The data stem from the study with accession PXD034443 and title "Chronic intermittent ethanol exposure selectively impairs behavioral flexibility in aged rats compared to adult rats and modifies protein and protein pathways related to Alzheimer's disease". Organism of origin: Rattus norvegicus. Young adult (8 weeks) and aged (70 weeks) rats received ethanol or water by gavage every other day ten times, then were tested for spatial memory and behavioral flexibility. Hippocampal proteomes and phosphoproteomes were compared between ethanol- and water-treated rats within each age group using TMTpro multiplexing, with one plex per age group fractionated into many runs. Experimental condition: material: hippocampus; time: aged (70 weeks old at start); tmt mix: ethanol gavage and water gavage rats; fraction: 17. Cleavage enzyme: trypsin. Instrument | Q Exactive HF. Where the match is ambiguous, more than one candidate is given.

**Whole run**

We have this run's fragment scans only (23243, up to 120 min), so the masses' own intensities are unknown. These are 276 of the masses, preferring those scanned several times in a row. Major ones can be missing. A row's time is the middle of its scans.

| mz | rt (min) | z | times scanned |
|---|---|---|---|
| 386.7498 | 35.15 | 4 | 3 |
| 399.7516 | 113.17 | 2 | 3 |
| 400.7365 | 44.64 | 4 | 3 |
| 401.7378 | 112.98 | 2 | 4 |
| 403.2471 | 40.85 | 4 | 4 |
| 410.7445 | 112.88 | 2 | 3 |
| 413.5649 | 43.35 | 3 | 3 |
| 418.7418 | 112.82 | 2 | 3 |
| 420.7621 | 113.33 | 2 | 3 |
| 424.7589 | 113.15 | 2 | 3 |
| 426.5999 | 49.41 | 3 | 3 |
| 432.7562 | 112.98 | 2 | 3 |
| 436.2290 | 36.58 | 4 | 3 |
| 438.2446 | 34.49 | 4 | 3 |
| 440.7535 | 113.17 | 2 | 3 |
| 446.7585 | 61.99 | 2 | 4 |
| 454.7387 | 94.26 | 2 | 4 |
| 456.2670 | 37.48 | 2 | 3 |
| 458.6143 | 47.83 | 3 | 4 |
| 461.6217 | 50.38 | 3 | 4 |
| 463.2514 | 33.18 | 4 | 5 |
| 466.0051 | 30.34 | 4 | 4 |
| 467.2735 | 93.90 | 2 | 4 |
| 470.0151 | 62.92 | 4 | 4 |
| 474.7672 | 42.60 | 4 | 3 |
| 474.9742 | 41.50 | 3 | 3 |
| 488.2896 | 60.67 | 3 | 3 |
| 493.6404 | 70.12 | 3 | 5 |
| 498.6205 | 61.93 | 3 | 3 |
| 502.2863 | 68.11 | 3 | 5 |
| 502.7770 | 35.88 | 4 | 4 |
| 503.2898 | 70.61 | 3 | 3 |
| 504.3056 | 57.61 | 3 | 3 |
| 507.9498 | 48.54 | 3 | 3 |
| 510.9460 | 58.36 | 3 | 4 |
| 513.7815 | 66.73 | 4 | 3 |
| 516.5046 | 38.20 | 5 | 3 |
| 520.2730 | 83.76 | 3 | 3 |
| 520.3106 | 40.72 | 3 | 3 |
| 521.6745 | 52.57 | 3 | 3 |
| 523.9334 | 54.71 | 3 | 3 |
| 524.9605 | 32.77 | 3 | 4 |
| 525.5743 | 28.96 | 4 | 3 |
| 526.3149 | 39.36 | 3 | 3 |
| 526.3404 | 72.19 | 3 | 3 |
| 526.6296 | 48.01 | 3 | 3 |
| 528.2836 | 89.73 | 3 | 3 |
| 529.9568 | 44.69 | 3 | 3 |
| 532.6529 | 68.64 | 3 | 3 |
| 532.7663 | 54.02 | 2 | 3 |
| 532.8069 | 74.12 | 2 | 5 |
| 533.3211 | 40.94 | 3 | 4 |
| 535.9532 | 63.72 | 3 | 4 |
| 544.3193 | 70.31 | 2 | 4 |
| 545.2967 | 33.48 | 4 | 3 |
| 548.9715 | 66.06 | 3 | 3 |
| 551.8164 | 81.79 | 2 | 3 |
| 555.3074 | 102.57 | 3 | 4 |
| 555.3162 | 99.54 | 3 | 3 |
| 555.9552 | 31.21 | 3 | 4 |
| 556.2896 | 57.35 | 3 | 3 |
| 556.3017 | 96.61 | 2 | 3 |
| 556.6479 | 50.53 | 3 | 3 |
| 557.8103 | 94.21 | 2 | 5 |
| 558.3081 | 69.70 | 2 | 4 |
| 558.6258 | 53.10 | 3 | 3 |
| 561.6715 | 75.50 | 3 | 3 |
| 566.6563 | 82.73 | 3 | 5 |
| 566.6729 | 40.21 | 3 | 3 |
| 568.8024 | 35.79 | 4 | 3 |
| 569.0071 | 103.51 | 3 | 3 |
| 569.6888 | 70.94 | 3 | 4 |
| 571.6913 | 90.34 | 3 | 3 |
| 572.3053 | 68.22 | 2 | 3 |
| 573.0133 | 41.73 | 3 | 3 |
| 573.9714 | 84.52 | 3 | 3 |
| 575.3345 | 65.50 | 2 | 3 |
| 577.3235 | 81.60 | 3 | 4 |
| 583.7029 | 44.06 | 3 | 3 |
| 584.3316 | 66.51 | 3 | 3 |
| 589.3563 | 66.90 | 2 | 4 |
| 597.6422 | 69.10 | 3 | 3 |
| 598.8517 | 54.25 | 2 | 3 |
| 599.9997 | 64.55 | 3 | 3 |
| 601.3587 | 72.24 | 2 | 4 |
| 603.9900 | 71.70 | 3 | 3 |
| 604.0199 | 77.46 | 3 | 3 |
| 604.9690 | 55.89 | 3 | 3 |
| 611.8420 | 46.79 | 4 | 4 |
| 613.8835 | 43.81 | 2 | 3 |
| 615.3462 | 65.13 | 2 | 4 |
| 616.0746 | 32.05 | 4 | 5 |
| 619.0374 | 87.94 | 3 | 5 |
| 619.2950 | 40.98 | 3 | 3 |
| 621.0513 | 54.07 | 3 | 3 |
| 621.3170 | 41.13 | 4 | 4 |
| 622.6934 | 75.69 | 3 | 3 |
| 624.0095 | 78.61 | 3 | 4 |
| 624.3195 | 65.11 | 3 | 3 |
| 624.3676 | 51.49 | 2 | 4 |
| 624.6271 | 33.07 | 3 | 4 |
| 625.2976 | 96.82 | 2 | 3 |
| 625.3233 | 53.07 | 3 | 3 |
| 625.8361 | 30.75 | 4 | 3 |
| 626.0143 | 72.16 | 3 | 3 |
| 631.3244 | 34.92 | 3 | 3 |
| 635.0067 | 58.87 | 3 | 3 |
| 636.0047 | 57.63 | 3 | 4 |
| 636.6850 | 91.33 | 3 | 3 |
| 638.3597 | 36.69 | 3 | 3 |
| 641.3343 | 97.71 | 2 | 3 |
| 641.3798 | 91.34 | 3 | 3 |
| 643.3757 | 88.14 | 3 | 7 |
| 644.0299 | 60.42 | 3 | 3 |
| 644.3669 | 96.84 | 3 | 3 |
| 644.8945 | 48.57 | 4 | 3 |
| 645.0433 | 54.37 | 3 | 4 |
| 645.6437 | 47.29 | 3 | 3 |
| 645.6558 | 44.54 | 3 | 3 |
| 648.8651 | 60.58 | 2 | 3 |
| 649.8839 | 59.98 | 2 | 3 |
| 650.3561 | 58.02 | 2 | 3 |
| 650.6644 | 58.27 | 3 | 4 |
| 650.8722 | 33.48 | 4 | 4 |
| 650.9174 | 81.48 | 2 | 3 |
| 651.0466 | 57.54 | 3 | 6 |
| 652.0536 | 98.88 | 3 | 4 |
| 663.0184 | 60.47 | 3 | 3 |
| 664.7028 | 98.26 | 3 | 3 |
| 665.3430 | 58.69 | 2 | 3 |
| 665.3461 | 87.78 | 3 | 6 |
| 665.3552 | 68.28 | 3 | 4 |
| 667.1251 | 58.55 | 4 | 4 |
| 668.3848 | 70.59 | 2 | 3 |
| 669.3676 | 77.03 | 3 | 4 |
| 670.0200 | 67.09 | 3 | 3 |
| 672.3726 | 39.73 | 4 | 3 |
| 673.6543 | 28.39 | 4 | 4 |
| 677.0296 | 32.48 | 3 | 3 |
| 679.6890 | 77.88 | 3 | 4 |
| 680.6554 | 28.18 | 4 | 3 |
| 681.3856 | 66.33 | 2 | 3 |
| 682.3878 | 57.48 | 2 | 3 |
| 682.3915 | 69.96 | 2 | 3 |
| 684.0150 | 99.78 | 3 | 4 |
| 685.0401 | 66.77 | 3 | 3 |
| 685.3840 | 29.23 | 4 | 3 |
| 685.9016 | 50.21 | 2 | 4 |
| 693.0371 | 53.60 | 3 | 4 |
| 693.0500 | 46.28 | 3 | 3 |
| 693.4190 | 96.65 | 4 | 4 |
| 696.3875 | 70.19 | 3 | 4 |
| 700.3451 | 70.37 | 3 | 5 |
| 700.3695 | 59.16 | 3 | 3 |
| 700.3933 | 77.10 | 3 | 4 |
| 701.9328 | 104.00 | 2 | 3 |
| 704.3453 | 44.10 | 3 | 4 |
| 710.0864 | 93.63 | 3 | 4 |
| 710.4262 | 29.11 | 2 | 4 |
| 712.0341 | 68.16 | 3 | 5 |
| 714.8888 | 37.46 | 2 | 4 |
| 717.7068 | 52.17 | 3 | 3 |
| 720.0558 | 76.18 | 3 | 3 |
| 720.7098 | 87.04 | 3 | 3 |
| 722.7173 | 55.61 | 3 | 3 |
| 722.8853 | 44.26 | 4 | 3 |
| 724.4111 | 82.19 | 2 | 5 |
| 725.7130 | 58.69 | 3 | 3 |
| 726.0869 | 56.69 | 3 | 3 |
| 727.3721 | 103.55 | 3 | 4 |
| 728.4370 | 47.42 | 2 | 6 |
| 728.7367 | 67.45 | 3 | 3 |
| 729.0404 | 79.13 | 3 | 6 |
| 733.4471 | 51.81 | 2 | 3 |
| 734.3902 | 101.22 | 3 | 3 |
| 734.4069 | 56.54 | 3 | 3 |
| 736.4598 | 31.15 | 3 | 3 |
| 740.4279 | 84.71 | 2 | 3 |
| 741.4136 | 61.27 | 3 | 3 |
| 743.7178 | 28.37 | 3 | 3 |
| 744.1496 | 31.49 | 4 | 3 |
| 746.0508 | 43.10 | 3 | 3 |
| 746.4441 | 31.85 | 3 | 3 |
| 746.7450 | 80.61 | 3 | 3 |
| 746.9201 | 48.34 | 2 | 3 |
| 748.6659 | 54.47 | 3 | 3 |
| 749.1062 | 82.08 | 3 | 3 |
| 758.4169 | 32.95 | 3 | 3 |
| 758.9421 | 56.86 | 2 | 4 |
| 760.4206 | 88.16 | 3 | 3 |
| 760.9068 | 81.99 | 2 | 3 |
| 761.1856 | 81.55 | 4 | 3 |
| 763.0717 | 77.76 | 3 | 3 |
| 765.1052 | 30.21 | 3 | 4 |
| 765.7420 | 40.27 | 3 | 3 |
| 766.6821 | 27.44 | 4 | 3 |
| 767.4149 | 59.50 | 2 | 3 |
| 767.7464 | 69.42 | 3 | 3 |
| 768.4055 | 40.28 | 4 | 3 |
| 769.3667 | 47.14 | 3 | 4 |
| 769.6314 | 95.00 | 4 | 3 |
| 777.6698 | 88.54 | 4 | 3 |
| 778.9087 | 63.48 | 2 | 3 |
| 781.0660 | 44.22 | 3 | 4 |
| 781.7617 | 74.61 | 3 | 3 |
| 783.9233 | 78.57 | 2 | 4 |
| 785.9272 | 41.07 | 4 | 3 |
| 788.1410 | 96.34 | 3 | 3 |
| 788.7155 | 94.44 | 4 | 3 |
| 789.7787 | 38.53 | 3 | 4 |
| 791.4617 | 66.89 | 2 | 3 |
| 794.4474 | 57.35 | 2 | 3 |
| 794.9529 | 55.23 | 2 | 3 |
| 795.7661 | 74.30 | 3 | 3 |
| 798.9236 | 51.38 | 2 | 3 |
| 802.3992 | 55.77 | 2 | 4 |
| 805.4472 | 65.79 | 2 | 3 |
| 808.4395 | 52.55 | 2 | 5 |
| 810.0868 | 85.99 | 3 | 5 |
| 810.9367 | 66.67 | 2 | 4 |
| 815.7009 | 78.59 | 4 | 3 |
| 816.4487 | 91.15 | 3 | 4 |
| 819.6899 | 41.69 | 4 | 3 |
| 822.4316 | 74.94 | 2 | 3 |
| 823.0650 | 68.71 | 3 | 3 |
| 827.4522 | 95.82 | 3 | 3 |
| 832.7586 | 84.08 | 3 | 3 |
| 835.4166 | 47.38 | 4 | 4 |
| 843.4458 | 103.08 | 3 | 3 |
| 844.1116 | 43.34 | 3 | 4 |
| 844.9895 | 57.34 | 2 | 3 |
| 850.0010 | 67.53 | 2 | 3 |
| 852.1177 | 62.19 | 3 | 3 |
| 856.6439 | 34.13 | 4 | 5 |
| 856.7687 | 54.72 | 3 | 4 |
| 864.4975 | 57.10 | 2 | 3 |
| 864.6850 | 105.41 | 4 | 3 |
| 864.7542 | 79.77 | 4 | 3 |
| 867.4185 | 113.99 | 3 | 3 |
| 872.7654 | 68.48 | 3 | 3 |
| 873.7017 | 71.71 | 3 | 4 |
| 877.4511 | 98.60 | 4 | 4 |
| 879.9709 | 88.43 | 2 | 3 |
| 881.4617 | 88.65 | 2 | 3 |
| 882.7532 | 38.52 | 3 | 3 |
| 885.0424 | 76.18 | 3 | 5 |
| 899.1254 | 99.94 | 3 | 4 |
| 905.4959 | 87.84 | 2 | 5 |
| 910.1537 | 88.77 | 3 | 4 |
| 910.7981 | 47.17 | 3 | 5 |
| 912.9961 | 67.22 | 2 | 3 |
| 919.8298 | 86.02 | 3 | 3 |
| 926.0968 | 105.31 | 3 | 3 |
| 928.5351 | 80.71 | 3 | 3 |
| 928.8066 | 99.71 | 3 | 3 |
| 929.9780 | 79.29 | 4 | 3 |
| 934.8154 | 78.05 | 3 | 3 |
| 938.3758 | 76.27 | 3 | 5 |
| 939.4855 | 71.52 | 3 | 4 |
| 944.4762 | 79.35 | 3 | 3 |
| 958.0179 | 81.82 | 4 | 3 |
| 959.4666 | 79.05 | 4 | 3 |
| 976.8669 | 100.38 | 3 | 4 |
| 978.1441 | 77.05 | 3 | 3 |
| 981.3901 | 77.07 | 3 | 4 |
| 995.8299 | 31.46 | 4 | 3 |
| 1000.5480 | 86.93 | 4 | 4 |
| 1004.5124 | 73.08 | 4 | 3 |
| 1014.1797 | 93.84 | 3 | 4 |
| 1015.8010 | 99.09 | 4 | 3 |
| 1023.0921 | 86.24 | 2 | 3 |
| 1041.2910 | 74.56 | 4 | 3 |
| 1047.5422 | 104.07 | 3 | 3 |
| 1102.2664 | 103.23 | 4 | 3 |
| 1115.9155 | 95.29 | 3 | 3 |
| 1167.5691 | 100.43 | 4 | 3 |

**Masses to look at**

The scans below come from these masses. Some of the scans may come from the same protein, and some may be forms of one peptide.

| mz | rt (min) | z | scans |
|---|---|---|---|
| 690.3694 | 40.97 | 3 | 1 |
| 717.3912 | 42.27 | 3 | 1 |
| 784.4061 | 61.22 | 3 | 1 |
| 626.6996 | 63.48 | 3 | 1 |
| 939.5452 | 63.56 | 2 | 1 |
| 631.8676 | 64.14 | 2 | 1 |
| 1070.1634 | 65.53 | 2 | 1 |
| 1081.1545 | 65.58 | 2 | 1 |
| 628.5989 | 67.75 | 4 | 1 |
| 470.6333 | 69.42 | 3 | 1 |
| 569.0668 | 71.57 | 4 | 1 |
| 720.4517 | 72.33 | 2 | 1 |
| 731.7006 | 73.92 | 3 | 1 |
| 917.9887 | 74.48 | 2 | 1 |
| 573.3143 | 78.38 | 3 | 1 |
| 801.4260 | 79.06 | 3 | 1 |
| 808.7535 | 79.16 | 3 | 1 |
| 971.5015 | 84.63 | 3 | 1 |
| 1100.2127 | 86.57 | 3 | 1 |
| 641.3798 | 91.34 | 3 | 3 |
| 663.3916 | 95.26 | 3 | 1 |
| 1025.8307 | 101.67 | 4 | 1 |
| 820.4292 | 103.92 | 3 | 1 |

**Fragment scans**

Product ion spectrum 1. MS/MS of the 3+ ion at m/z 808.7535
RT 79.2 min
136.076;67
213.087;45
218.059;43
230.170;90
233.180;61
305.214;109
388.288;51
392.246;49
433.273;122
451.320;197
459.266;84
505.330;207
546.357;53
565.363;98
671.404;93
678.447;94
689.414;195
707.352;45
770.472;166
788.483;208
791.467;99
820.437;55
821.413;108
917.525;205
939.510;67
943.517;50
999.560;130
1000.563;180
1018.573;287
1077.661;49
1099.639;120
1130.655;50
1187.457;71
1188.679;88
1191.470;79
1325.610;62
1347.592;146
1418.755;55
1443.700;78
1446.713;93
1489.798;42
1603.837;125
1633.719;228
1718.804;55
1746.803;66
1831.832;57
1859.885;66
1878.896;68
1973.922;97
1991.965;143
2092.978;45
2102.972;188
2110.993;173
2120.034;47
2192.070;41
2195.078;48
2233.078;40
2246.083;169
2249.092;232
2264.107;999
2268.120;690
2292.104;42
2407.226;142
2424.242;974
Peak identities: whole tag = 305.21; b_1 = 433.27; y_1 = 451.32; b_2 = 546.36; y_2 = 565.36; y_3 = 678.45; b_4 = 821.41; y_7 = 1077.66; b_9 = 1347.59; y_10 = 1418.76; y_11 = 1489.80; y_12 = 1603.84; b_12 = 1633.72; a_13 = 1718.80; b_13 = 1746.80; b_14 = 1859.89; y_14 = 1878.90; b_15 = 1973.92; y_15 = 1991.97; precursor = 2424.24
Likeliest peptide: [+304.2071]-QLC[+57.0215]DNAGFDATNILNK[+304.2071] plus a sodium ion in place of a proton (+21.982 Da), site not determined (90%)
Protein: T-complex protein 1 subunit eta (Cct7, A0A8I6AR12)

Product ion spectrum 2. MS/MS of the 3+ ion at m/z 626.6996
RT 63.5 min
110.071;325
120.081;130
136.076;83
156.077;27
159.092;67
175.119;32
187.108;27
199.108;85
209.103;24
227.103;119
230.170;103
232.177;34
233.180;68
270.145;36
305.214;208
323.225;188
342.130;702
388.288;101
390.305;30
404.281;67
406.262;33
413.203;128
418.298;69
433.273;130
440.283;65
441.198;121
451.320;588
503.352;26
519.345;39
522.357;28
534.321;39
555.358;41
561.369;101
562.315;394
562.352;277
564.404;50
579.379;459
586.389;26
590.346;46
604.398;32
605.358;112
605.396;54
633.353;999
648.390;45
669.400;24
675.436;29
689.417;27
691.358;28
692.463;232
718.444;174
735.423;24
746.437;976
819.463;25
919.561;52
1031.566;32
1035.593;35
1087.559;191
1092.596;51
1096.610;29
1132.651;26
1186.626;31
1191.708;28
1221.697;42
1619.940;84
Peak identities: internal-PE-CO = 199.11; internal-PE = 227.10; whole tag = 305.21; internal-PED = 342.13; b_1 = 433.27; internal-PEDV = 441.20; y_1 = 451.32; a_2 = 534.32; y_2-H2O = 561.37; b_2 = 562.32; y_2-NH3 = 562.35; y_2 = 579.38; a_3 = 605.36; b_3 = 633.35; y_3-NH3 = 675.44; y_3 = 692.46; a_4 = 718.44; b_4 = 746.44; y_6 = 1035.59; b_7 = 1087.56; y_7 = 1132.65; b_8 = 1186.63
Likeliest peptide: [+304.2071]-QEAIPEDVIQK[+304.2071] (99%)
Protein: Insulin-degrading enzyme (Ide, P35559)

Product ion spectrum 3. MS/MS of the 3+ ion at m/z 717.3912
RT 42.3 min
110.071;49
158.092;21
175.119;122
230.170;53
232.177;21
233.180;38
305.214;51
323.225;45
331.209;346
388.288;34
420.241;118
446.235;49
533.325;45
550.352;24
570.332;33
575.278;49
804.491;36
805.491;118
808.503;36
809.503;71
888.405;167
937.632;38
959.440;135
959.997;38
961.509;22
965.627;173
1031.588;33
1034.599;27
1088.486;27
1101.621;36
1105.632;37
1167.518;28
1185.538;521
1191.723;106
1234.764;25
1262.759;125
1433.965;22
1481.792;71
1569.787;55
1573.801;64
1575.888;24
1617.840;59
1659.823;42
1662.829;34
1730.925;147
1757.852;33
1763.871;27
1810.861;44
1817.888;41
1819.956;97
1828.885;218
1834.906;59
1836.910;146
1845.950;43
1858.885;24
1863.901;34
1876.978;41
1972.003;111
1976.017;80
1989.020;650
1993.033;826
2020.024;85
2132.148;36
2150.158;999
Peak identities: y_1-NH3 = 158.09; y_1 = 175.12; whole tag = 305.21; y_3 = 331.21; b_1 = 420.24; y_4 = 446.24; b_2 = 533.33; y_5 = 575.28; y_8 = 888.41; a_3 = 937.63; y_9 = 959.44; b_3 = 965.63; y_10 = 1088.49; y_11-H2O = 1167.52; y_11 = 1185.54; b_5 = 1191.72; a_6 = 1234.76; b_6 = 1262.76; b_9 = 1575.89; y_12 = 1617.84; y_13 = 1730.93; b_11 = 1819.96; b_12 = 1876.98; precursor = 2150.16
Likeliest peptide: [+304.2071]-DLK[+304.2071]PEAPSEEDGVR (99%)
Protein: HECT-type E3 ubiquitin transferase (Hecw1, A6K9C4)

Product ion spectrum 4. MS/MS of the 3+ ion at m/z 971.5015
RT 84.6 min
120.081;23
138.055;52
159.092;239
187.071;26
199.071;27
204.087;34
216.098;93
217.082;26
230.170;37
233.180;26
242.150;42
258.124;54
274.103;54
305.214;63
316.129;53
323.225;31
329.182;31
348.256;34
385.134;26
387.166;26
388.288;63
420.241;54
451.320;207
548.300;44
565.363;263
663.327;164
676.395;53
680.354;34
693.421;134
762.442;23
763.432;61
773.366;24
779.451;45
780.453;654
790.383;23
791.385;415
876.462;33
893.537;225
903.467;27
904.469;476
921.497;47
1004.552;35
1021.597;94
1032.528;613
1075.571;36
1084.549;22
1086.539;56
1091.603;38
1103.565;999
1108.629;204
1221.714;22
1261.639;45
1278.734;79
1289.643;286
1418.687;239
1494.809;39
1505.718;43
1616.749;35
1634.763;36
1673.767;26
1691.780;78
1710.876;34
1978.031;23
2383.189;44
Peak identities: immonium W = 159.09; internal-EG = 187.07; internal-ES-H2O = 199.07; internal-SQ = 216.10; internal-ES = 217.08; internal-QL = 242.15; internal-AW = 258.12; internal-SEG = 274.10; whole tag = 305.21; internal-WE = 316.13; internal-LSQ = 329.18; internal-AWE = 387.17; b_1 = 420.24; y_1 = 451.32; b_2 = 548.30; y_2 = 565.36; b_3 = 663.33; y_3-NH3 = 676.40; y_3 = 693.42; y_4-H2O = 762.44; y_4-NH3 = 763.43; y_4 = 780.45; b_4 = 791.39; y_5 = 893.54; b_5 = 904.47; y_6 = 1021.60; b_6 = 1032.53; a_7 = 1075.57; b_7-NH3 = 1086.54; y_7-NH3 = 1091.60; b_7 = 1103.57; y_7 = 1108.63; y_8 = 1221.71; y_9 = 1278.73; b_8 = 1289.64; b_9 = 1418.69; y_11 = 1494.81; b_10 = 1505.72; b_11-H2O = 1616.75; b_11 = 1634.76; b_12-H2O = 1673.77; b_12 = 1691.78
Likeliest peptide: [+304.2071]-DQDQLQAWESEGLSQISQNK[+304.2071] (99%)
Protein: UDP-N-acetylglucosamine pyrophosphorylase 1 (Uap1, D3ZF39)

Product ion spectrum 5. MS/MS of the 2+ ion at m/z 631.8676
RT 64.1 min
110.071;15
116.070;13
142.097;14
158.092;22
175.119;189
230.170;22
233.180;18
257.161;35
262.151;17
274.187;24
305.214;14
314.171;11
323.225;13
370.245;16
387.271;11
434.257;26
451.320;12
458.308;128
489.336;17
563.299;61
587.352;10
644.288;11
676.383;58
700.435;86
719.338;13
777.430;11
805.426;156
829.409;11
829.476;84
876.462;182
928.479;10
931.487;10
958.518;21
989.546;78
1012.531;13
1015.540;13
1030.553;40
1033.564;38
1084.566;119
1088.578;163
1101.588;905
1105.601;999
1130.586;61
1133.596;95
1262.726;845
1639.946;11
Peak identities: y_1-NH3 = 158.09; y_1 = 175.12; y_2-NH3 = 257.16; y_2 = 274.19; whole tag = 305.21; internal-LEA = 314.17; y_3-NH3 = 370.25; y_3 = 387.27; b_1 = 434.26; y_4 = 458.31; b_2 = 563.30; y_5 = 587.35; b_3 = 676.38; y_6 = 700.44; a_4 = 777.43; b_4 = 805.43; y_7 = 829.48; b_5 = 876.46; b_6 = 989.55; precursor = 1262.73
Likeliest peptide: [+304.2071]-EELEALVR (95%) or [+304.2071]-EELEAIVR (5%)
Protein: Dihydropyrimidinase-related protein 4 (Dpysl4, Q62951)

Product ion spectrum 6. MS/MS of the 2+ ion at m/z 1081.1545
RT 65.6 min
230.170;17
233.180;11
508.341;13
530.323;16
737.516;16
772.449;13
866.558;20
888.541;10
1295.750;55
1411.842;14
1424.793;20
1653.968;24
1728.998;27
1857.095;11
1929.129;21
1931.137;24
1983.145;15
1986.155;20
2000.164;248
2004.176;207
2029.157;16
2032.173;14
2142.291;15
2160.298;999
Peak identities: y_2 = 508.34; b_1 = 737.52; b_2 = 866.56; y_9 = 1295.75; b_7 = 1411.84; y_10 = 1424.79; b_9 = 1653.97
Likeliest peptide: [+304.2071]-K[+304.2071]EPALLELEGK[+304.2071] with a sodium ion in place of a proton (+21.982 Da) (unlocalised) (40%) or other (60%)
Protein: Adenylyl cyclase-associated protein 1 (Cap1, Q08163), if the peptide is right

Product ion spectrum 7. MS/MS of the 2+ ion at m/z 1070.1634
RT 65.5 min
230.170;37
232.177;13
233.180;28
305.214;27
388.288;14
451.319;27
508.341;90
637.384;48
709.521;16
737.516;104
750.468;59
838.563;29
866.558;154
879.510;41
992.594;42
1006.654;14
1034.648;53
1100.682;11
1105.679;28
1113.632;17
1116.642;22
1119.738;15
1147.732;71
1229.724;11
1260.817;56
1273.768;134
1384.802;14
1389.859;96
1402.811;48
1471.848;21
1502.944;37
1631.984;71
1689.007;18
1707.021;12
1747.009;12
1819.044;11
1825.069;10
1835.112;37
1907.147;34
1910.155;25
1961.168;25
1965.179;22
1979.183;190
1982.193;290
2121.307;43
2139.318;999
Peak identities: whole tag = 305.21; y_1 = 451.32; y_2 = 508.34; y_3 = 637.38; a_1 = 709.52; b_1 = 737.52; y_4 = 750.47; a_2 = 838.56; b_2 = 866.56; y_5 = 879.51; y_6 = 992.59; a_4 = 1006.65; b_4 = 1034.65; y_7 = 1105.68; a_5 = 1119.74; b_5 = 1147.73; b_6 = 1260.82; y_9 = 1273.77; y_10-H2O = 1384.80; b_7 = 1389.86; y_10 = 1402.81; b_8 = 1502.94; b_9 = 1631.98; b_10 = 1689.01; precursor = 2139.32
Likeliest peptide: [+304.2071]-K[+304.2071]EPALLELEGK[+304.2071] (99%)
Protein: Adenylyl cyclase-associated protein 1 (Cap1, Q08163)

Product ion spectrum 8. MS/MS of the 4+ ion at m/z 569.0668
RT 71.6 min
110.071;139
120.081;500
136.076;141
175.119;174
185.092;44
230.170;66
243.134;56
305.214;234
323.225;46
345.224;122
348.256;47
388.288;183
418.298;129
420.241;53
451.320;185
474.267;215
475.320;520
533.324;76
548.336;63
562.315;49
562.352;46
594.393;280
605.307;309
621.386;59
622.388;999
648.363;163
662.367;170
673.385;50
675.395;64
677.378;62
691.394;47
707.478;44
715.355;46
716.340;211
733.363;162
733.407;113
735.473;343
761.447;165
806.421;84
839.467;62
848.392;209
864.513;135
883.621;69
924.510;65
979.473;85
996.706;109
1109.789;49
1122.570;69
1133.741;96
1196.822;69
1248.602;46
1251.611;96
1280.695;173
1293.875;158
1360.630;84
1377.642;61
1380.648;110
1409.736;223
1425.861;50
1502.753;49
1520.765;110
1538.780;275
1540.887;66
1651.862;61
Peak identities: immonium F = 120.08; y_1 = 175.12; internal-LE = 243.13; whole tag = 305.21; y_3 = 345.22; b_1 = 418.30; y_4 = 474.27; b_2 = 475.32; internal-K[+304.2071]D = 548.34; internal-EK[+304.2071] = 562.35; a_3 = 594.39; y_5 = 605.31; b_3 = 622.39; internal-EEK[+304.2071]-H2O = 673.39; internal-EK[+304.2071]D = 677.38; internal-EEK[+304.2071] = 691.39; a_4 = 707.48; y_6-H2O = 715.36; y_6-NH3 = 716.34; y_6 = 733.36; b_4 = 735.47; internal-EEK[+304.2071]D = 806.42; y_7 = 848.39; b_5 = 864.51; y_8 = 1280.70; y_9 = 1409.74; b_7 = 1425.86; y_10-H2O = 1520.77; y_10 = 1538.78; b_8 = 1540.89; y_11 = 1651.86
Likeliest peptide: [+304.2071]-LGFLEEK[+304.2071]DQMEAVR (99%)
Protein: A-type potassium channel modulatory protein DPP6 (Dpp6, P46101)

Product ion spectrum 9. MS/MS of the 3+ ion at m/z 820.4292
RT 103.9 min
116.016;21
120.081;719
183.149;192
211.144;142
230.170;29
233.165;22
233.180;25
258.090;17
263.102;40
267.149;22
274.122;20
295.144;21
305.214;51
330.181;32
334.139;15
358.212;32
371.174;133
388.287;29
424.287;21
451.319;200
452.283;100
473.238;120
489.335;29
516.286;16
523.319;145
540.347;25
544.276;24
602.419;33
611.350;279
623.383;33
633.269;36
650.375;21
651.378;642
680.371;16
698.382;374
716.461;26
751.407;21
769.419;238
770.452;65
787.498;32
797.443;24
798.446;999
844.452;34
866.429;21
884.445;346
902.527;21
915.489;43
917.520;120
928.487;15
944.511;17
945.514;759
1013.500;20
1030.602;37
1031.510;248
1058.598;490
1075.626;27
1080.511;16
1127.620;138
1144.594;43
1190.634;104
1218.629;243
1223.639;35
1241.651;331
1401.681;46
Peak identities: immonium F = 120.08; internal-PL-CO = 183.15; internal-PL = 211.14; internal-C[+57.0215]P = 258.09; internal-FD = 263.10; internal-FF-CO = 267.15; internal-LC[+57.0215] = 274.12; internal-FF = 295.14; whole tag = 305.21; internal-FDA = 334.14; internal-PLF = 358.21; internal-LC[+57.0215]P = 371.17; a_1 = 424.29; y_1 = 451.32; b_1 = 452.28; internal-PLFD = 473.24; b_2 = 523.32; internal-PLFDA = 544.28; y_2 = 611.35; a_3 = 623.38; b_3 = 651.38; y_3-H2O = 680.37; y_3 = 698.38; y_4-H2O = 751.41; y_4 = 769.42; a_4 = 770.45; b_4 = 798.45; y_5-H2O = 866.43; y_5 = 884.45; a_5 = 917.52; b_5-NH3 = 928.49; b_5 = 945.51; y_6-H2O = 1013.50; a_6 = 1030.60; y_6 = 1031.51; b_6 = 1058.60; y_7 = 1144.59; a_7 = 1190.63; b_7 = 1218.63; y_8-H2O = 1223.64; y_8 = 1241.65; y_9 = 1401.68
Likeliest peptide: [+304.2071]-FAQFFLC[+57.0215]PLFDASC[+57.0215]K[+304.2071] (99%)
Protein: Insulin-degrading enzyme (Ide, P35559)

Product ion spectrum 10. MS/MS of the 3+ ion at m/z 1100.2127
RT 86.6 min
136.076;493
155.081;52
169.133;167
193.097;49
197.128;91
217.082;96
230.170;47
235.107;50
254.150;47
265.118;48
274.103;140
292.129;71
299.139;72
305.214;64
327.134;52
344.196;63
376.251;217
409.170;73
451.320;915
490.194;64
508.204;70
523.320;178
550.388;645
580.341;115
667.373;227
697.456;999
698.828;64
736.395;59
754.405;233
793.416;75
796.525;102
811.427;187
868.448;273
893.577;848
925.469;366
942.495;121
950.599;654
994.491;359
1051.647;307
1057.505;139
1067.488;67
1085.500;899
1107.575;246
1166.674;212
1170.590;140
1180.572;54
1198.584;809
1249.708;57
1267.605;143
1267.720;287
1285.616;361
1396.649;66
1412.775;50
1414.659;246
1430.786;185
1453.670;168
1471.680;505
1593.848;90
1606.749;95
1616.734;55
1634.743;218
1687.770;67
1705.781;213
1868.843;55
Peak identities: immonium Y = 136.08; internal-GP = 155.08; internal-PV-CO = 169.13; internal-PV = 197.13; internal-SE = 217.08; internal-YA = 235.11; internal-GPV = 254.15; internal-YT = 265.12; internal-SEG = 274.10; internal-FGS = 292.13; internal-YY-CO = 299.14; whole tag = 305.21; internal-YY = 327.13; internal-PVF = 344.20; b_1 = 376.25; y_1 = 451.32; internal-C[+57.0215]ISE = 490.19; b_2 = 523.32; y_2 = 550.39; b_3 = 580.34; b_4 = 667.37; y_3 = 697.46; b_5-H2O = 736.40; b_5 = 754.41; b_6-H2O = 793.42; y_4 = 796.53; b_6 = 811.43; b_7 = 868.45; y_5 = 893.58; b_8 = 925.47; y_6 = 950.60; y_7 = 1051.65; a_9 = 1057.51; b_9-H2O = 1067.49; b_9 = 1085.50; y_17^2+ = 1107.58; y_8 = 1166.67; a_10 = 1170.59; b_10-H2O = 1180.57; b_10 = 1198.58; y_9-H2O = 1249.71; b_11-H2O = 1267.61; y_9 = 1267.72; b_11 = 1285.62; b_12-H2O = 1396.65; y_10-H2O = 1412.78; b_12 = 1414.66; y_10 = 1430.79; b_13-H2O = 1453.67; b_13 = 1471.68; y_11 = 1593.85; a_14 = 1606.75; b_14-H2O = 1616.73; b_14 = 1634.74; b_15-H2O = 1687.77; b_15 = 1705.78; b_16 = 1868.84
Likeliest peptide: [+304.2071]-AFGSSGGGC[+57.0215]ISEGYAYYTDTGPVFVK[+304.2071] (99%)
Protein: protein-ribulosamine 3-kinase (Fn3k, D3ZZU8)

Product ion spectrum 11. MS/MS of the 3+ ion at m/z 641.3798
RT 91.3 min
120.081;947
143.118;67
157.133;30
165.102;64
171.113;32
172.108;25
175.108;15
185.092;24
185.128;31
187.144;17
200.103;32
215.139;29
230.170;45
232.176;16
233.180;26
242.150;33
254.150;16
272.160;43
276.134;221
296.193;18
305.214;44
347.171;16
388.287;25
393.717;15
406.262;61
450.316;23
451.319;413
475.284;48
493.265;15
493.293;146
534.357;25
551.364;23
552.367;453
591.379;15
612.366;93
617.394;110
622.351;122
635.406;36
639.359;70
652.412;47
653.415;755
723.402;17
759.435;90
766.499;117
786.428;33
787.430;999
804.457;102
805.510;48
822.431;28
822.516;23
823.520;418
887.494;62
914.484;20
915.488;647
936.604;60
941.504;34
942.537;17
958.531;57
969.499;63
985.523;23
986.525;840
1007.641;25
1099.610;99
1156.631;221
Peak identities: immonium F = 120.08; internal-LG-CO = 143.12; internal-AL-CO = 157.13; internal-LG = 171.11; internal-QA-CO = 172.11; internal-AL = 185.13; internal-IT-CO = 187.14; internal-QA = 200.10; internal-IT = 215.14; internal-ALG = 242.15; internal-GIT-H2O = 254.15; internal-GIT = 272.16; internal-FQ = 276.13; whole tag = 305.21; internal-FQA = 347.17; b_1 = 406.26; y_1 = 451.32; b_2-H2O = 475.28; b_2 = 493.29; y_2-H2O = 534.36; y_2 = 552.37; a_3 = 612.37; b_3-H2O = 622.35; y_3-H2O = 635.41; y_3 = 653.42; a_4 = 759.44; y_4 = 766.50; b_4 = 787.43; y_5-H2O = 805.51; y_5 = 823.52; a_5 = 887.49; b_5 = 915.49; y_6 = 936.60; a_6 = 958.53; b_6-NH3 = 969.50; b_6 = 986.53; y_7 = 1007.64; b_7 = 1099.61; b_8 = 1156.63
Likeliest peptide: [+304.2071]-TSFFQALGITTK[+304.2071] (99%)
Protein: Large ribosomal subunit protein uL10 (Rplp0, P19945)

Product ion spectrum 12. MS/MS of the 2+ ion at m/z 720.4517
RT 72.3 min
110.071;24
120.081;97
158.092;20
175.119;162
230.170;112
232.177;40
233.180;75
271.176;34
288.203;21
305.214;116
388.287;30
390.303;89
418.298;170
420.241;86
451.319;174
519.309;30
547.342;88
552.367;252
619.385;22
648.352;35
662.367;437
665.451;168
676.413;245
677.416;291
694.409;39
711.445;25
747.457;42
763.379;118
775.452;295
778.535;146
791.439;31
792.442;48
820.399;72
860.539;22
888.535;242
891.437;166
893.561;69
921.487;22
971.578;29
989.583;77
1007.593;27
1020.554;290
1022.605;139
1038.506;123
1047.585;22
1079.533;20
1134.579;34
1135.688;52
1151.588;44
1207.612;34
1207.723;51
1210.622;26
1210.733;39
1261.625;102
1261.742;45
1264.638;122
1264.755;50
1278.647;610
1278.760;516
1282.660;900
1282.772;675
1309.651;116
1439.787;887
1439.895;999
Peak identities: whole tag = 305.21; a_1 = 390.30; b_1 = 418.30; y_1 = 451.32; b_2 = 547.34; y_2 = 552.37; b_3 = 662.37; y_3 = 665.45; precursor-H2O^2+ = 711.45; a_4 = 747.46; b_4 = 775.45; y_4 = 778.54; a_5 = 860.54; b_5 = 888.54; y_5 = 893.56; b_6-H2O = 971.58; b_6 = 989.58; y_6 = 1022.61; precursor = 1439.90
Likeliest peptide: [+304.2071]-IEDLITK[+304.2071] (60%) or [+304.2071]-IEDIITK[+304.2071] (30%) or [+304.2071]-LEDLLTK[+304.2071] (5%)
Protein: Thyroid hormone receptor interactor 4 (Trip4, A0ABK0LWZ7)
Further peaks fit a co-eluting peptide: [+304.2071]-DVEDGAFLLR (2+), giving y_1 = 175.12; y_2 = 288.20; b_2 = 519.31; b_3 = 648.35; y_6 = 676.41; b_4 = 763.38; y_7 = 791.44; b_5 = 820.40; b_6 = 891.44; b_7 = 1038.51; b_8 = 1151.59

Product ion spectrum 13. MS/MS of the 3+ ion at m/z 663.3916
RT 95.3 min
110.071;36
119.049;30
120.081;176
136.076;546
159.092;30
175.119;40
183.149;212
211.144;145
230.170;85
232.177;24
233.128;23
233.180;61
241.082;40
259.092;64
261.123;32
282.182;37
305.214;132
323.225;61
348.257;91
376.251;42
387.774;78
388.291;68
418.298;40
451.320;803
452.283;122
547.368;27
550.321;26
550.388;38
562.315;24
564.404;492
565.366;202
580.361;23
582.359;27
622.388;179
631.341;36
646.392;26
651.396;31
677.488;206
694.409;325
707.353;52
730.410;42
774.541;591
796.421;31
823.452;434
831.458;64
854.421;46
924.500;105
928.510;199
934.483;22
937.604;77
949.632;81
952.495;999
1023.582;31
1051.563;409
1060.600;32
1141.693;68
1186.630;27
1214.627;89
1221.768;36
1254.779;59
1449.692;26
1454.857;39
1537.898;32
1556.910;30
Peak identities: immonium F = 120.08; immonium Y = 136.08; internal-PL-CO = 183.15; internal-PL = 211.14; internal-YP-CO = 233.13; internal-EE-H2O = 241.08; internal-EE = 259.09; internal-YP = 261.12; whole tag = 305.21; y_4^2+ = 387.77; y_1 = 451.32; b_1 = 452.28; y_2 = 564.40; b_2 = 565.37; y_3 = 677.49; b_3 = 694.41; y_4 = 774.54; b_4 = 823.45; a_5 = 924.50; b_5-H2O = 934.48; y_5 = 937.60; b_5 = 952.50; b_6 = 1051.56; a_7 = 1186.63; b_7 = 1214.63
Likeliest peptide: [+304.2071]-FLEEEVYPLLK[+304.2071] (99%)
Protein: Adenylosuccinate lyase (Adsl, A6HSY1)

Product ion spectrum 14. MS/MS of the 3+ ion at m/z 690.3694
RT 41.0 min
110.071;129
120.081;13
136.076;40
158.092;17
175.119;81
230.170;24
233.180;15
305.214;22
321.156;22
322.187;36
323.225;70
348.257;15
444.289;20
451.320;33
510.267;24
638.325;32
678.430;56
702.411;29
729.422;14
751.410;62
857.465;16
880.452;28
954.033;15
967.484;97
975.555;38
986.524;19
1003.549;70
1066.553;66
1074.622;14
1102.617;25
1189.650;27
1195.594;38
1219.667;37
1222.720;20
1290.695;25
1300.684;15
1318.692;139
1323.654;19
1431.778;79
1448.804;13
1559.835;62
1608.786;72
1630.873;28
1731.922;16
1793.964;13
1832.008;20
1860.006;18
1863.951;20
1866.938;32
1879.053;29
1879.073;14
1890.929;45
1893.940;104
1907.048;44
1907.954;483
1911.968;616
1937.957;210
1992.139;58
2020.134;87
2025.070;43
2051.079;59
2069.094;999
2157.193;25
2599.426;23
Peak identities: immonium Y = 136.08; y_1-NH3 = 158.09; y_1 = 175.12; whole tag = 305.21; y_2-NH3 = 321.16; y_4 = 510.27; y_5 = 638.33; b_4-NH3 = 729.42; y_6 = 751.41; y_7 = 880.45; y_8 = 967.48; a_6 = 975.56; b_6-NH3 = 986.52; b_6 = 1003.55; y_9 = 1066.55; a_7 = 1074.62; b_7 = 1102.62; b_8 = 1189.65; y_10 = 1195.59; a_9 = 1290.70; b_9-H2O = 1300.68; b_9 = 1318.69; y_11 = 1323.65; b_10 = 1431.78; b_11 = 1559.84; y_14 = 1608.79; b_12 = 1630.87; b_13 = 1731.92; precursor = 2069.09
Likeliest peptide: [+304.2071]-RPSTQEVSELQATYR (99%)
Protein: Thyroid hormone receptor interactor 4 (Trip4, A0ABK0LWZ7)

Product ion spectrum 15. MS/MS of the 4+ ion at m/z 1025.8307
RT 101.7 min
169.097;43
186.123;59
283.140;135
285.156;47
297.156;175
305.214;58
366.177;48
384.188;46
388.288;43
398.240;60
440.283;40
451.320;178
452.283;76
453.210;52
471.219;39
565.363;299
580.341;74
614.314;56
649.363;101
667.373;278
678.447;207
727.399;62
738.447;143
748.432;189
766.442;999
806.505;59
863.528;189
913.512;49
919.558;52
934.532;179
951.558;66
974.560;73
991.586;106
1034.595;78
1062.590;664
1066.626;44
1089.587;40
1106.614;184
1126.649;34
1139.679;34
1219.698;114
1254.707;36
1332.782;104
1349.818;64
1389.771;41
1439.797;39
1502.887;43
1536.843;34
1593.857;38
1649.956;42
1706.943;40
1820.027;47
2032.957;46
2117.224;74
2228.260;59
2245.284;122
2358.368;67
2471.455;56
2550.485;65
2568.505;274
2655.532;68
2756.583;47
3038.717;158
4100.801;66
Peak identities: whole tag = 305.21; y_1 = 451.32; b_1 = 452.28; b_2 = 565.36; b_8 = 1219.70; b_20^2+ = 1254.71; y_9 = 1332.78; y_24^2+ = 1439.80
Likeliest peptide: [+304.2071]-FLEGVRNVASVC[+57.0215]LQIGYPTVASVPHSIINGYK[+304.2071] isolated at M+3 (35%) or [+304.2071]-FLEGVRNVASVC[+57.0215]LQIGYPTVASVPHSIIN[+0.9840]GYK[+304.2071] isolated at M+2 (15%) or [+304.2071]-PENSRVIIEGGGALAALQAM[+15.9949]K[+304.2071]AHPQEAGVQK[+304.2071] isolated at M+1 (10%) or other (40%)
Protein: Large ribosomal subunit protein uL10 (Rplp0, P19945), if the peptide is right

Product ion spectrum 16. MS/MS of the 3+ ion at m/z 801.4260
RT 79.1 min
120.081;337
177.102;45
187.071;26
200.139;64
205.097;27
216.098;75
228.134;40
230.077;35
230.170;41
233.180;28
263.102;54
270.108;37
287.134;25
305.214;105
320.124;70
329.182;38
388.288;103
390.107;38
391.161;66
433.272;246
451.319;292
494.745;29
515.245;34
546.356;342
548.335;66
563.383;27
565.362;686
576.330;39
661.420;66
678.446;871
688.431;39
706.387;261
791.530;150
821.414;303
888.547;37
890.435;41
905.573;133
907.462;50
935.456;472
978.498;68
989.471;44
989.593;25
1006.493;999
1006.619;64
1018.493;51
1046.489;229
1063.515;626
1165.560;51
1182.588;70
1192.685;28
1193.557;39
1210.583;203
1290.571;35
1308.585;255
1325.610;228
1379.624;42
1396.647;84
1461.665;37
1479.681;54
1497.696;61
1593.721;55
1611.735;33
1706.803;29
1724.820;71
Against scan 1, this peptide measures about 21.98 Da lighter. Recurring here: scan 1's b_1, b_2, b_4, y_1, y_2 and y_3. Shifted by that mass: scan 1's b_9 to 1325.61, b_12 to 1611.74, b_13 to 1724.82.
Peak identities: immonium F = 120.08; internal-GF-CO = 177.10; internal-DA = 187.07; internal-NI-CO = 200.14; internal-GF = 205.10; internal-TN = 216.10; internal-NI = 228.13; internal-DN = 230.08; internal-FD = 263.10; internal-ATN = 287.13; whole tag = 305.21; internal-GFD = 320.12; internal-TNI = 329.18; internal-C[+57.0215]DN = 390.11; internal-AGFD = 391.16; b_1 = 433.27; y_1 = 451.32; b_2 = 546.36; y_2-NH3 = 548.34; y_2 = 565.36; y_3-NH3 = 661.42; y_3 = 678.45; b_3 = 706.39; y_4 = 791.53; b_4 = 821.41; y_5-NH3 = 888.55; y_5 = 905.57; a_5 = 907.46; b_5 = 935.46; a_6 = 978.50; b_6-NH3 = 989.47; y_6-NH3 = 989.59; b_6 = 1006.49; y_6 = 1006.62; b_7-NH3 = 1046.49; b_7 = 1063.52; a_8 = 1182.59; y_8 = 1192.69; b_8-NH3 = 1193.56; b_8 = 1210.58; b_9-NH3 = 1308.59; b_9 = 1325.61; b_10-NH3 = 1379.62; b_10 = 1396.65; b_11-H2O = 1479.68; b_11 = 1497.70; b_12-H2O = 1593.72; b_12 = 1611.74; b_13-H2O = 1706.80; b_13 = 1724.82
Likeliest peptide: [+304.2071]-QLC[+57.0215]DNAGFDATNILNK[+304.2071] (99%)
Protein: T-complex protein 1 subunit eta (Cct7, A0A8I6AR12)

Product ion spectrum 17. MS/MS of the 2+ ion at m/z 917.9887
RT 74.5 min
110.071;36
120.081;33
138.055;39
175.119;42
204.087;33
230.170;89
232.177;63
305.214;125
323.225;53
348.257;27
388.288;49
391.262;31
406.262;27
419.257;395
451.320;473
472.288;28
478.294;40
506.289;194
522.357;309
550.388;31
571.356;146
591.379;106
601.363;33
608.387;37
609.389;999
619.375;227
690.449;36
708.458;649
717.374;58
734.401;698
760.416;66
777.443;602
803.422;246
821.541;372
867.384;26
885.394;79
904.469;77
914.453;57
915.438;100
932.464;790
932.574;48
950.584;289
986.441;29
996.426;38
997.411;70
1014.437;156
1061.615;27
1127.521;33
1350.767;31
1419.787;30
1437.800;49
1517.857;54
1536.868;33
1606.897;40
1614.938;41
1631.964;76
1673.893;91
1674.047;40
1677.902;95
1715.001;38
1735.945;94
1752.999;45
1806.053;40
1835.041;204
Peak identities: whole tag = 305.21; a_1 = 391.26; b_1 = 419.26; y_1 = 451.32; a_2 = 478.29; b_2 = 506.29; y_2 = 522.36; a_3 = 591.38; b_3-H2O = 601.36; y_3 = 609.39; b_3 = 619.38; y_4-H2O = 690.45; y_4 = 708.46; b_4-NH3 = 717.37; b_4 = 734.40; y_5 = 821.54; b_5-H2O = 867.38; b_5 = 885.39; y_6-H2O = 932.57; y_6 = 950.58; a_6 = 986.44; b_6-H2O = 996.43; b_6-NH3 = 997.41; b_6 = 1014.44; b_7 = 1127.52
Likeliest peptide: [+304.2071]-NSLDC[+47.9847]EIVSAK[+304.2071] (90%)
Protein: Adenylyl cyclase-associated protein 1 (Cap1, Q08163)

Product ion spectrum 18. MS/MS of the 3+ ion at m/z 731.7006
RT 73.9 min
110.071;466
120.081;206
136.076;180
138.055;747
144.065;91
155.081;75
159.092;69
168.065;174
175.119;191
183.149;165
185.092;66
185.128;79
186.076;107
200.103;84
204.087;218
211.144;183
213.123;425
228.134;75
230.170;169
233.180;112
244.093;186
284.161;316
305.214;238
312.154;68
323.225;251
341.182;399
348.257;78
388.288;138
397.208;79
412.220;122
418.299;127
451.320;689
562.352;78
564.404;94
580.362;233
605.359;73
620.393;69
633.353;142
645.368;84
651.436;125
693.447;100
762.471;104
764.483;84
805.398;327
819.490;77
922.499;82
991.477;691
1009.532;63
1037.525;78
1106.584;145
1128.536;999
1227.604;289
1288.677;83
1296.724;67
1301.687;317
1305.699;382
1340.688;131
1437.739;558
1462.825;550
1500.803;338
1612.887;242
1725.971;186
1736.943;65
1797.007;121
Peak identities: immonium H = 110.07; immonium W = 159.09; y_1 = 175.12; a_2 = 185.13; internal-AGA = 200.10; b_2 = 213.12; internal-VAG = 228.13; b_3 = 284.16; b_4 = 341.18; internal-GEPL = 397.21; b_5 = 412.22; internal-PLVHW = 633.35; y_5 = 645.37; y_6 = 805.40; y_7 = 991.48; y_8 = 1128.54; y_9 = 1227.60; y_10 = 1340.69; y_11 = 1437.74
Likeliest peptide: [+42.0106]-AVAGAASGEPLVHWC[+57.0215]TQQLR (99%)
Protein: Thyroid hormone receptor interactor 4 (Trip4, A0ABK0LWZ7)

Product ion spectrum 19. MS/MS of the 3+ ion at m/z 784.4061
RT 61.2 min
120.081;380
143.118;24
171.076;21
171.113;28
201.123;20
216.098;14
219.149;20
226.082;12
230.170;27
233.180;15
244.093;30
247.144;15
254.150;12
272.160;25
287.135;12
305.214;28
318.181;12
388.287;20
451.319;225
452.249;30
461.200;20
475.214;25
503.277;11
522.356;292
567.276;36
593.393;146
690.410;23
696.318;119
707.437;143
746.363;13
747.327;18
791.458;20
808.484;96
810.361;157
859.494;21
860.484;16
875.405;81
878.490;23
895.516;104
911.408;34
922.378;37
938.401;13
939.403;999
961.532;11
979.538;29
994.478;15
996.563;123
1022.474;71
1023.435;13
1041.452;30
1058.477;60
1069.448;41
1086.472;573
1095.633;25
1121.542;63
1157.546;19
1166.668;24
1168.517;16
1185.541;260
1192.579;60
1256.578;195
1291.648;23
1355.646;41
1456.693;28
Peak identities: immonium F = 120.08; internal-VA-CO = 143.12; internal-VA = 171.11; internal-VT = 201.12; internal-TN = 216.10; internal-FV-CO = 219.15; internal-EN-H2O = 226.08; internal-EN = 244.09; internal-FV = 247.14; internal-AVT-H2O = 254.15; internal-AVT = 272.16; internal-TNA = 287.14; whole tag = 305.21; internal-FVA = 318.18; y_1 = 451.32; b_1 = 452.25; b_2-CH4SO = 503.28; y_2 = 522.36; b_2 = 567.28; y_3 = 593.39; y_4-NH3 = 690.41; b_3 = 696.32; y_4 = 707.44; b_4-CH4SO = 746.36; y_5-NH3 = 791.46; y_5 = 808.48; b_4 = 810.36; b_5-CH4SO = 875.41; y_6-NH3 = 878.49; y_6 = 895.52; a_5 = 911.41; b_5-NH3 = 922.38; b_5 = 939.40; y_7-NH3 = 979.54; y_7 = 996.56; b_6-CH4SO = 1022.47; a_6 = 1058.48; b_6-NH3 = 1069.45; b_6 = 1086.47; y_8 = 1095.63; b_7-CH4SO = 1121.54; a_7 = 1157.55; y_9 = 1166.67; b_7-NH3 = 1168.52; b_7 = 1185.54; b_8-CH4SO = 1192.58; b_8 = 1256.58; b_9-CH4SO = 1291.65; b_9 = 1355.65; b_10 = 1456.69
Likeliest peptide: [+304.2071]-M[+15.9949]DENEFVAVTSTNAAK[+304.2071] (99%)
Protein: Dihydropyrimidinase-related protein 4 (Dpysl4, Q62951)

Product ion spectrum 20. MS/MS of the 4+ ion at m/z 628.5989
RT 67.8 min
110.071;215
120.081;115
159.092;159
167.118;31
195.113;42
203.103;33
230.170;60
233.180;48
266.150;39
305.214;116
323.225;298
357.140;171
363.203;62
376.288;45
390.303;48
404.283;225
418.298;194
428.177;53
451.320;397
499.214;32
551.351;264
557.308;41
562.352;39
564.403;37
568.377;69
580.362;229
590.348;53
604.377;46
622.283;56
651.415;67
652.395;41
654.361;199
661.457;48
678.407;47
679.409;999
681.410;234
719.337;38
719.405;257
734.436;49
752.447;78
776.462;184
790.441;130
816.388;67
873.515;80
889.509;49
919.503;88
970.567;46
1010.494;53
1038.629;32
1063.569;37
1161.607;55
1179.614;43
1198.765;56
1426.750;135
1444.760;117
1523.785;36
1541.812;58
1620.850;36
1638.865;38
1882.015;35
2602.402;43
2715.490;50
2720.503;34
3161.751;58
Peak identities: immonium F = 120.08; internal-PP-CO = 167.12; internal-PP = 195.11; internal-PPA = 266.15; whole tag = 305.21; internal-PSGD = 357.14; internal-PPPA = 363.20; a_1 = 376.29; b_1 = 404.28; internal-PSGDA = 428.18; y_1 = 451.32; internal-PSGDAA = 499.21; b_2 = 551.35; internal-PPPPPA = 557.31; y_2-H2O = 562.35; y_2 = 580.36; a_3 = 651.42; b_3 = 679.41; y_3 = 681.41; y_4-H2O = 734.44; y_4 = 752.45; b_4 = 776.46; b_5 = 873.52; b_6 = 970.57; y_9-H2O = 1161.61; y_9 = 1179.61; y_12-H2O = 1426.75; y_12 = 1444.76; y_13 = 1541.81; y_14-H2O = 1620.85; y_14 = 1638.87
Likeliest peptide: [+304.2071]-VFQPPPPPPAPSGDAATEK[+304.2071] (99%)
Protein: Neurabin-2 (Ppp1r9b, O35274)

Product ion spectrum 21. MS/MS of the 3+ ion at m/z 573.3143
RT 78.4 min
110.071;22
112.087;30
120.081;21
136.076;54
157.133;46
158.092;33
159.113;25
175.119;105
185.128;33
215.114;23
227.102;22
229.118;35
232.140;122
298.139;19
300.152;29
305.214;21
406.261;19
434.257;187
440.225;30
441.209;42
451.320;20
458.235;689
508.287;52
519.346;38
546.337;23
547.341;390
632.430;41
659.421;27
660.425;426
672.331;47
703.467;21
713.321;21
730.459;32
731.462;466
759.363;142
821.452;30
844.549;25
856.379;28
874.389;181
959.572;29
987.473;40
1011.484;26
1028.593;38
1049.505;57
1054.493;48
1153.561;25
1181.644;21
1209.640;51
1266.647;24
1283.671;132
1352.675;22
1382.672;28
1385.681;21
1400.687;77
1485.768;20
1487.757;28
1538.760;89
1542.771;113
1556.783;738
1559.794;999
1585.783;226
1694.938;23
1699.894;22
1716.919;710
Peak identities: immonium R-NH3 = 112.09; internal-LA-CO = 157.13; y_1-NH3 = 158.09; y_1 = 175.12; internal-LA = 185.13; y_2-NH3 = 215.11; internal-PE = 227.10; internal-LD = 229.12; y_2 = 232.14; internal-ALD = 300.15; whole tag = 305.21; a_1 = 406.26; b_1 = 434.26; y_4-H2O = 440.23; y_4-NH3 = 441.21; y_4 = 458.24; a_2 = 519.35; b_2 = 547.34; a_3 = 632.43; b_3 = 660.43; y_6 = 672.33; a_4 = 703.47; b_4 = 731.46; y_7 = 759.36; b_5 = 844.55; y_8-H2O = 856.38; y_8 = 874.39; b_6 = 959.57; y_9 = 987.47; b_7-H2O = 1028.59
Likeliest peptide: [+304.2071]-ELLALDSVDPEGR (99%)
Protein: BAG family molecular chaperone regulator 3 (Bag3, A6IA08)

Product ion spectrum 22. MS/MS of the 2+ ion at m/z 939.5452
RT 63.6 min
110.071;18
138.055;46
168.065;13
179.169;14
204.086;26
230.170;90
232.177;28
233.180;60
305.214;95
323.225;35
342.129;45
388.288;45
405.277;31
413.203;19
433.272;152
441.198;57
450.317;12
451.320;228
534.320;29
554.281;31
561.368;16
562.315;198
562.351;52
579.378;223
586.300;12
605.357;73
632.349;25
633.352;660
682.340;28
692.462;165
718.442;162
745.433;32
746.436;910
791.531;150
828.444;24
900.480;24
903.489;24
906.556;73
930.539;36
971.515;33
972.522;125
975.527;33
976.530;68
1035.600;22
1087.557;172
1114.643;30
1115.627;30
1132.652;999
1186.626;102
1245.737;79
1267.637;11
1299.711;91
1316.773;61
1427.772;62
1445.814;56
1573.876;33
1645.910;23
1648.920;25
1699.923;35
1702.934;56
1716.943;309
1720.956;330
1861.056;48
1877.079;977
The same neutral mass as scan 2, at another charge and at about the same time. The peaks in common include scan 2's b_4, b_7, b_8, y_1, y_2, y_3, y_6 and y_7.
Peak identities: whole tag = 305.21; internal-PED = 342.13; a_1 = 405.28; b_1 = 433.27; internal-PEDV = 441.20; y_1 = 451.32; a_2 = 534.32; internal-PEDVI = 554.28; y_2-H2O = 561.37; b_2 = 562.32; y_2-NH3 = 562.35; y_2 = 579.38; a_3 = 605.36; b_3 = 633.35; internal-PEDVIQ = 682.34; y_3 = 692.46; a_4 = 718.44; b_4 = 746.44; y_4 = 791.53; y_5 = 906.56; precursor-H2O^2+ = 930.54; y_6 = 1035.60; b_7 = 1087.56; y_7-H2O = 1114.64; y_7-NH3 = 1115.63; y_7 = 1132.65; b_8 = 1186.63; y_8 = 1245.74; b_9 = 1299.71; y_9 = 1316.77; b_10 = 1427.77; y_10 = 1445.81
Likeliest peptide: [+304.2071]-QEAIPEDVIQK[+304.2071] (99%)
Protein: Insulin-degrading enzyme (Ide, P35559)

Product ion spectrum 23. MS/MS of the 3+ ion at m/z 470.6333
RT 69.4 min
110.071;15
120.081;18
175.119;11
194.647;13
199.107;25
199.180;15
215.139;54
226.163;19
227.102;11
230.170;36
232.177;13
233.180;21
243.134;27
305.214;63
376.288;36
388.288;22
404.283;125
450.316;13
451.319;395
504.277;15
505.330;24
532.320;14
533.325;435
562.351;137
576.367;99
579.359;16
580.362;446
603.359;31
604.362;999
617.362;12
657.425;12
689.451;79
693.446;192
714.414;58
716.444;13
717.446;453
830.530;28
Peak identities: internal-LE-CO = 215.14; y_1^2+ = 226.16; internal-LE = 243.13; whole tag = 305.21; a_1 = 376.29; b_1 = 404.28; y_1 = 451.32; a_2 = 505.33; b_2 = 533.33; y_2-H2O = 562.35; a_3 = 576.37; y_2 = 580.36; b_3 = 604.36; a_4 = 689.45; y_3 = 693.45; b_4 = 717.45; b_5 = 830.53
Likeliest peptide: [+304.2071]-VEAILEK[+304.2071] (99%)
Protein: BAG family molecular chaperone regulator 3 (Bag3, A6IA08)

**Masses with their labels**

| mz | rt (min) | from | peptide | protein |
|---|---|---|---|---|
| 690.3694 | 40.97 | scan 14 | [+304.2071]-RPSTQEVSELQATYR | Trip4 |
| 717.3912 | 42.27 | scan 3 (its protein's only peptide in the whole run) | [+304.2071]-DLK[+304.2071]PEAPSEEDGVR | Hecw1 (rests on one peptide) |
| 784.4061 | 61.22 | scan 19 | [+304.2071]-M[+15.9949]DENEFVAVTSTNAAK[+304.2071] | Dpysl4 |
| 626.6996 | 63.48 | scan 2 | [+304.2071]-QEAIPEDVIQK[+304.2071] | Ide |
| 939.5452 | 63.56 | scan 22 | [+304.2071]-QEAIPEDVIQK[+304.2071] | Ide |
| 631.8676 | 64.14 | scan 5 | [+304.2071]-EELEALVR | Dpysl4 |
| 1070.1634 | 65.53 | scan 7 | [+304.2071]-K[+304.2071]EPALLELEGK[+304.2071] | Cap1 |
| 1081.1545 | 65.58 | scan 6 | [+304.2071]-K[+304.2071]EPALLELEGK[+304.2071] and a sodium ion in place of a proton (+21.982 Da), position not fixed by the fragments (only a guess) | Cap1, if the peptide is right |
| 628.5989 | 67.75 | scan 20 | [+304.2071]-VFQPPPPPPAPSGDAATEK[+304.2071] | Ppp1r9b |
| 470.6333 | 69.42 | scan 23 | [+304.2071]-VEAILEK[+304.2071] | Bag3 |
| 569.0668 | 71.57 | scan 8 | [+304.2071]-LGFLEEK[+304.2071]DQMEAVR | Dpp6 |
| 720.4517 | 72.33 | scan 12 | [+304.2071]-IEDLITK[+304.2071] (I or L uncertain) | Trip4 |
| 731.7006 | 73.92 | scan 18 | [+42.0106]-AVAGAASGEPLVHWC[+57.0215]TQQLR | Trip4 |
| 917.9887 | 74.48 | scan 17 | [+304.2071]-NSLDC[+47.9847]EIVSAK[+304.2071] | Cap1 |
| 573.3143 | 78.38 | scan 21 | [+304.2071]-ELLALDSVDPEGR | Bag3 |
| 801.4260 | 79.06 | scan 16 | [+304.2071]-QLC[+57.0215]DNAGFDATNILNK[+304.2071] | Cct7 |
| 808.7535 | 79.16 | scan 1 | [+304.2071]-QLC[+57.0215]DNAGFDATNILNK[+304.2071] + a sodium ion in place of a proton (+21.982 Da) (site open) | Cct7 |
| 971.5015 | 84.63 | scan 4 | [+304.2071]-DQDQLQAWESEGLSQISQNK[+304.2071] | Uap1 |
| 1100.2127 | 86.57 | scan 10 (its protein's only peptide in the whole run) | [+304.2071]-AFGSSGGGC[+57.0215]ISEGYAYYTDTGPVFVK[+304.2071] | Fn3k (rests on one peptide) |
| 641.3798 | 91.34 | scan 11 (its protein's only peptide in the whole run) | [+304.2071]-TSFFQALGITTK[+304.2071] | Rplp0 (rests on one peptide) |
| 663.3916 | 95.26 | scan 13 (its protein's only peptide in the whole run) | [+304.2071]-FLEEEVYPLLK[+304.2071] | Adsl (rests on one peptide) |
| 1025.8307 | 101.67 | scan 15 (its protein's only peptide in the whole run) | [+304.2071]-FLEGVRNVASVC[+57.0215]LQIGYPTVASVPHSIINGYK[+304.2071] isolated at M+3 (only a guess) | Rplp0, if the peptide is right (rests on one peptide) |
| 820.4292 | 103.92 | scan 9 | [+304.2071]-FAQFFLC[+57.0215]PLFDASC[+57.0215]K[+304.2071] | Ide |

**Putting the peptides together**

- Scans 2, 9 and 22: 2 peptides of Insulin-degrading enzyme (Ide, P35559). These scans cover residues 165-179 and 502-512 of its 1019 residues.
- Scans 5 and 19: 2 peptides of Dihydropyrimidinase-related protein 4 (Dpysl4, Q62951). These scans cover residues 142-149 and 367-382 of its 564 residues.
- Scans 7 and 17: 2 peptides of Adenylyl cyclase-associated protein 1 (Cap1, Q08163). These scans cover residues 316-326 and 422-432 of its 474 residues. Scan 6 may belong here too.
- Scans 12, 14 and 18: 3 peptides of Thyroid hormone receptor interactor 4 (Trip4, A0ABK0LWZ7). These scans cover residues 157-176, 219-225 and 630-644 of its 736 residues.
- Scans 21 and 23: 2 peptides of BAG family molecular chaperone regulator 3 (Bag3, A6IA08). These scans cover residues 427-433 and 463-475 of its 574 residues.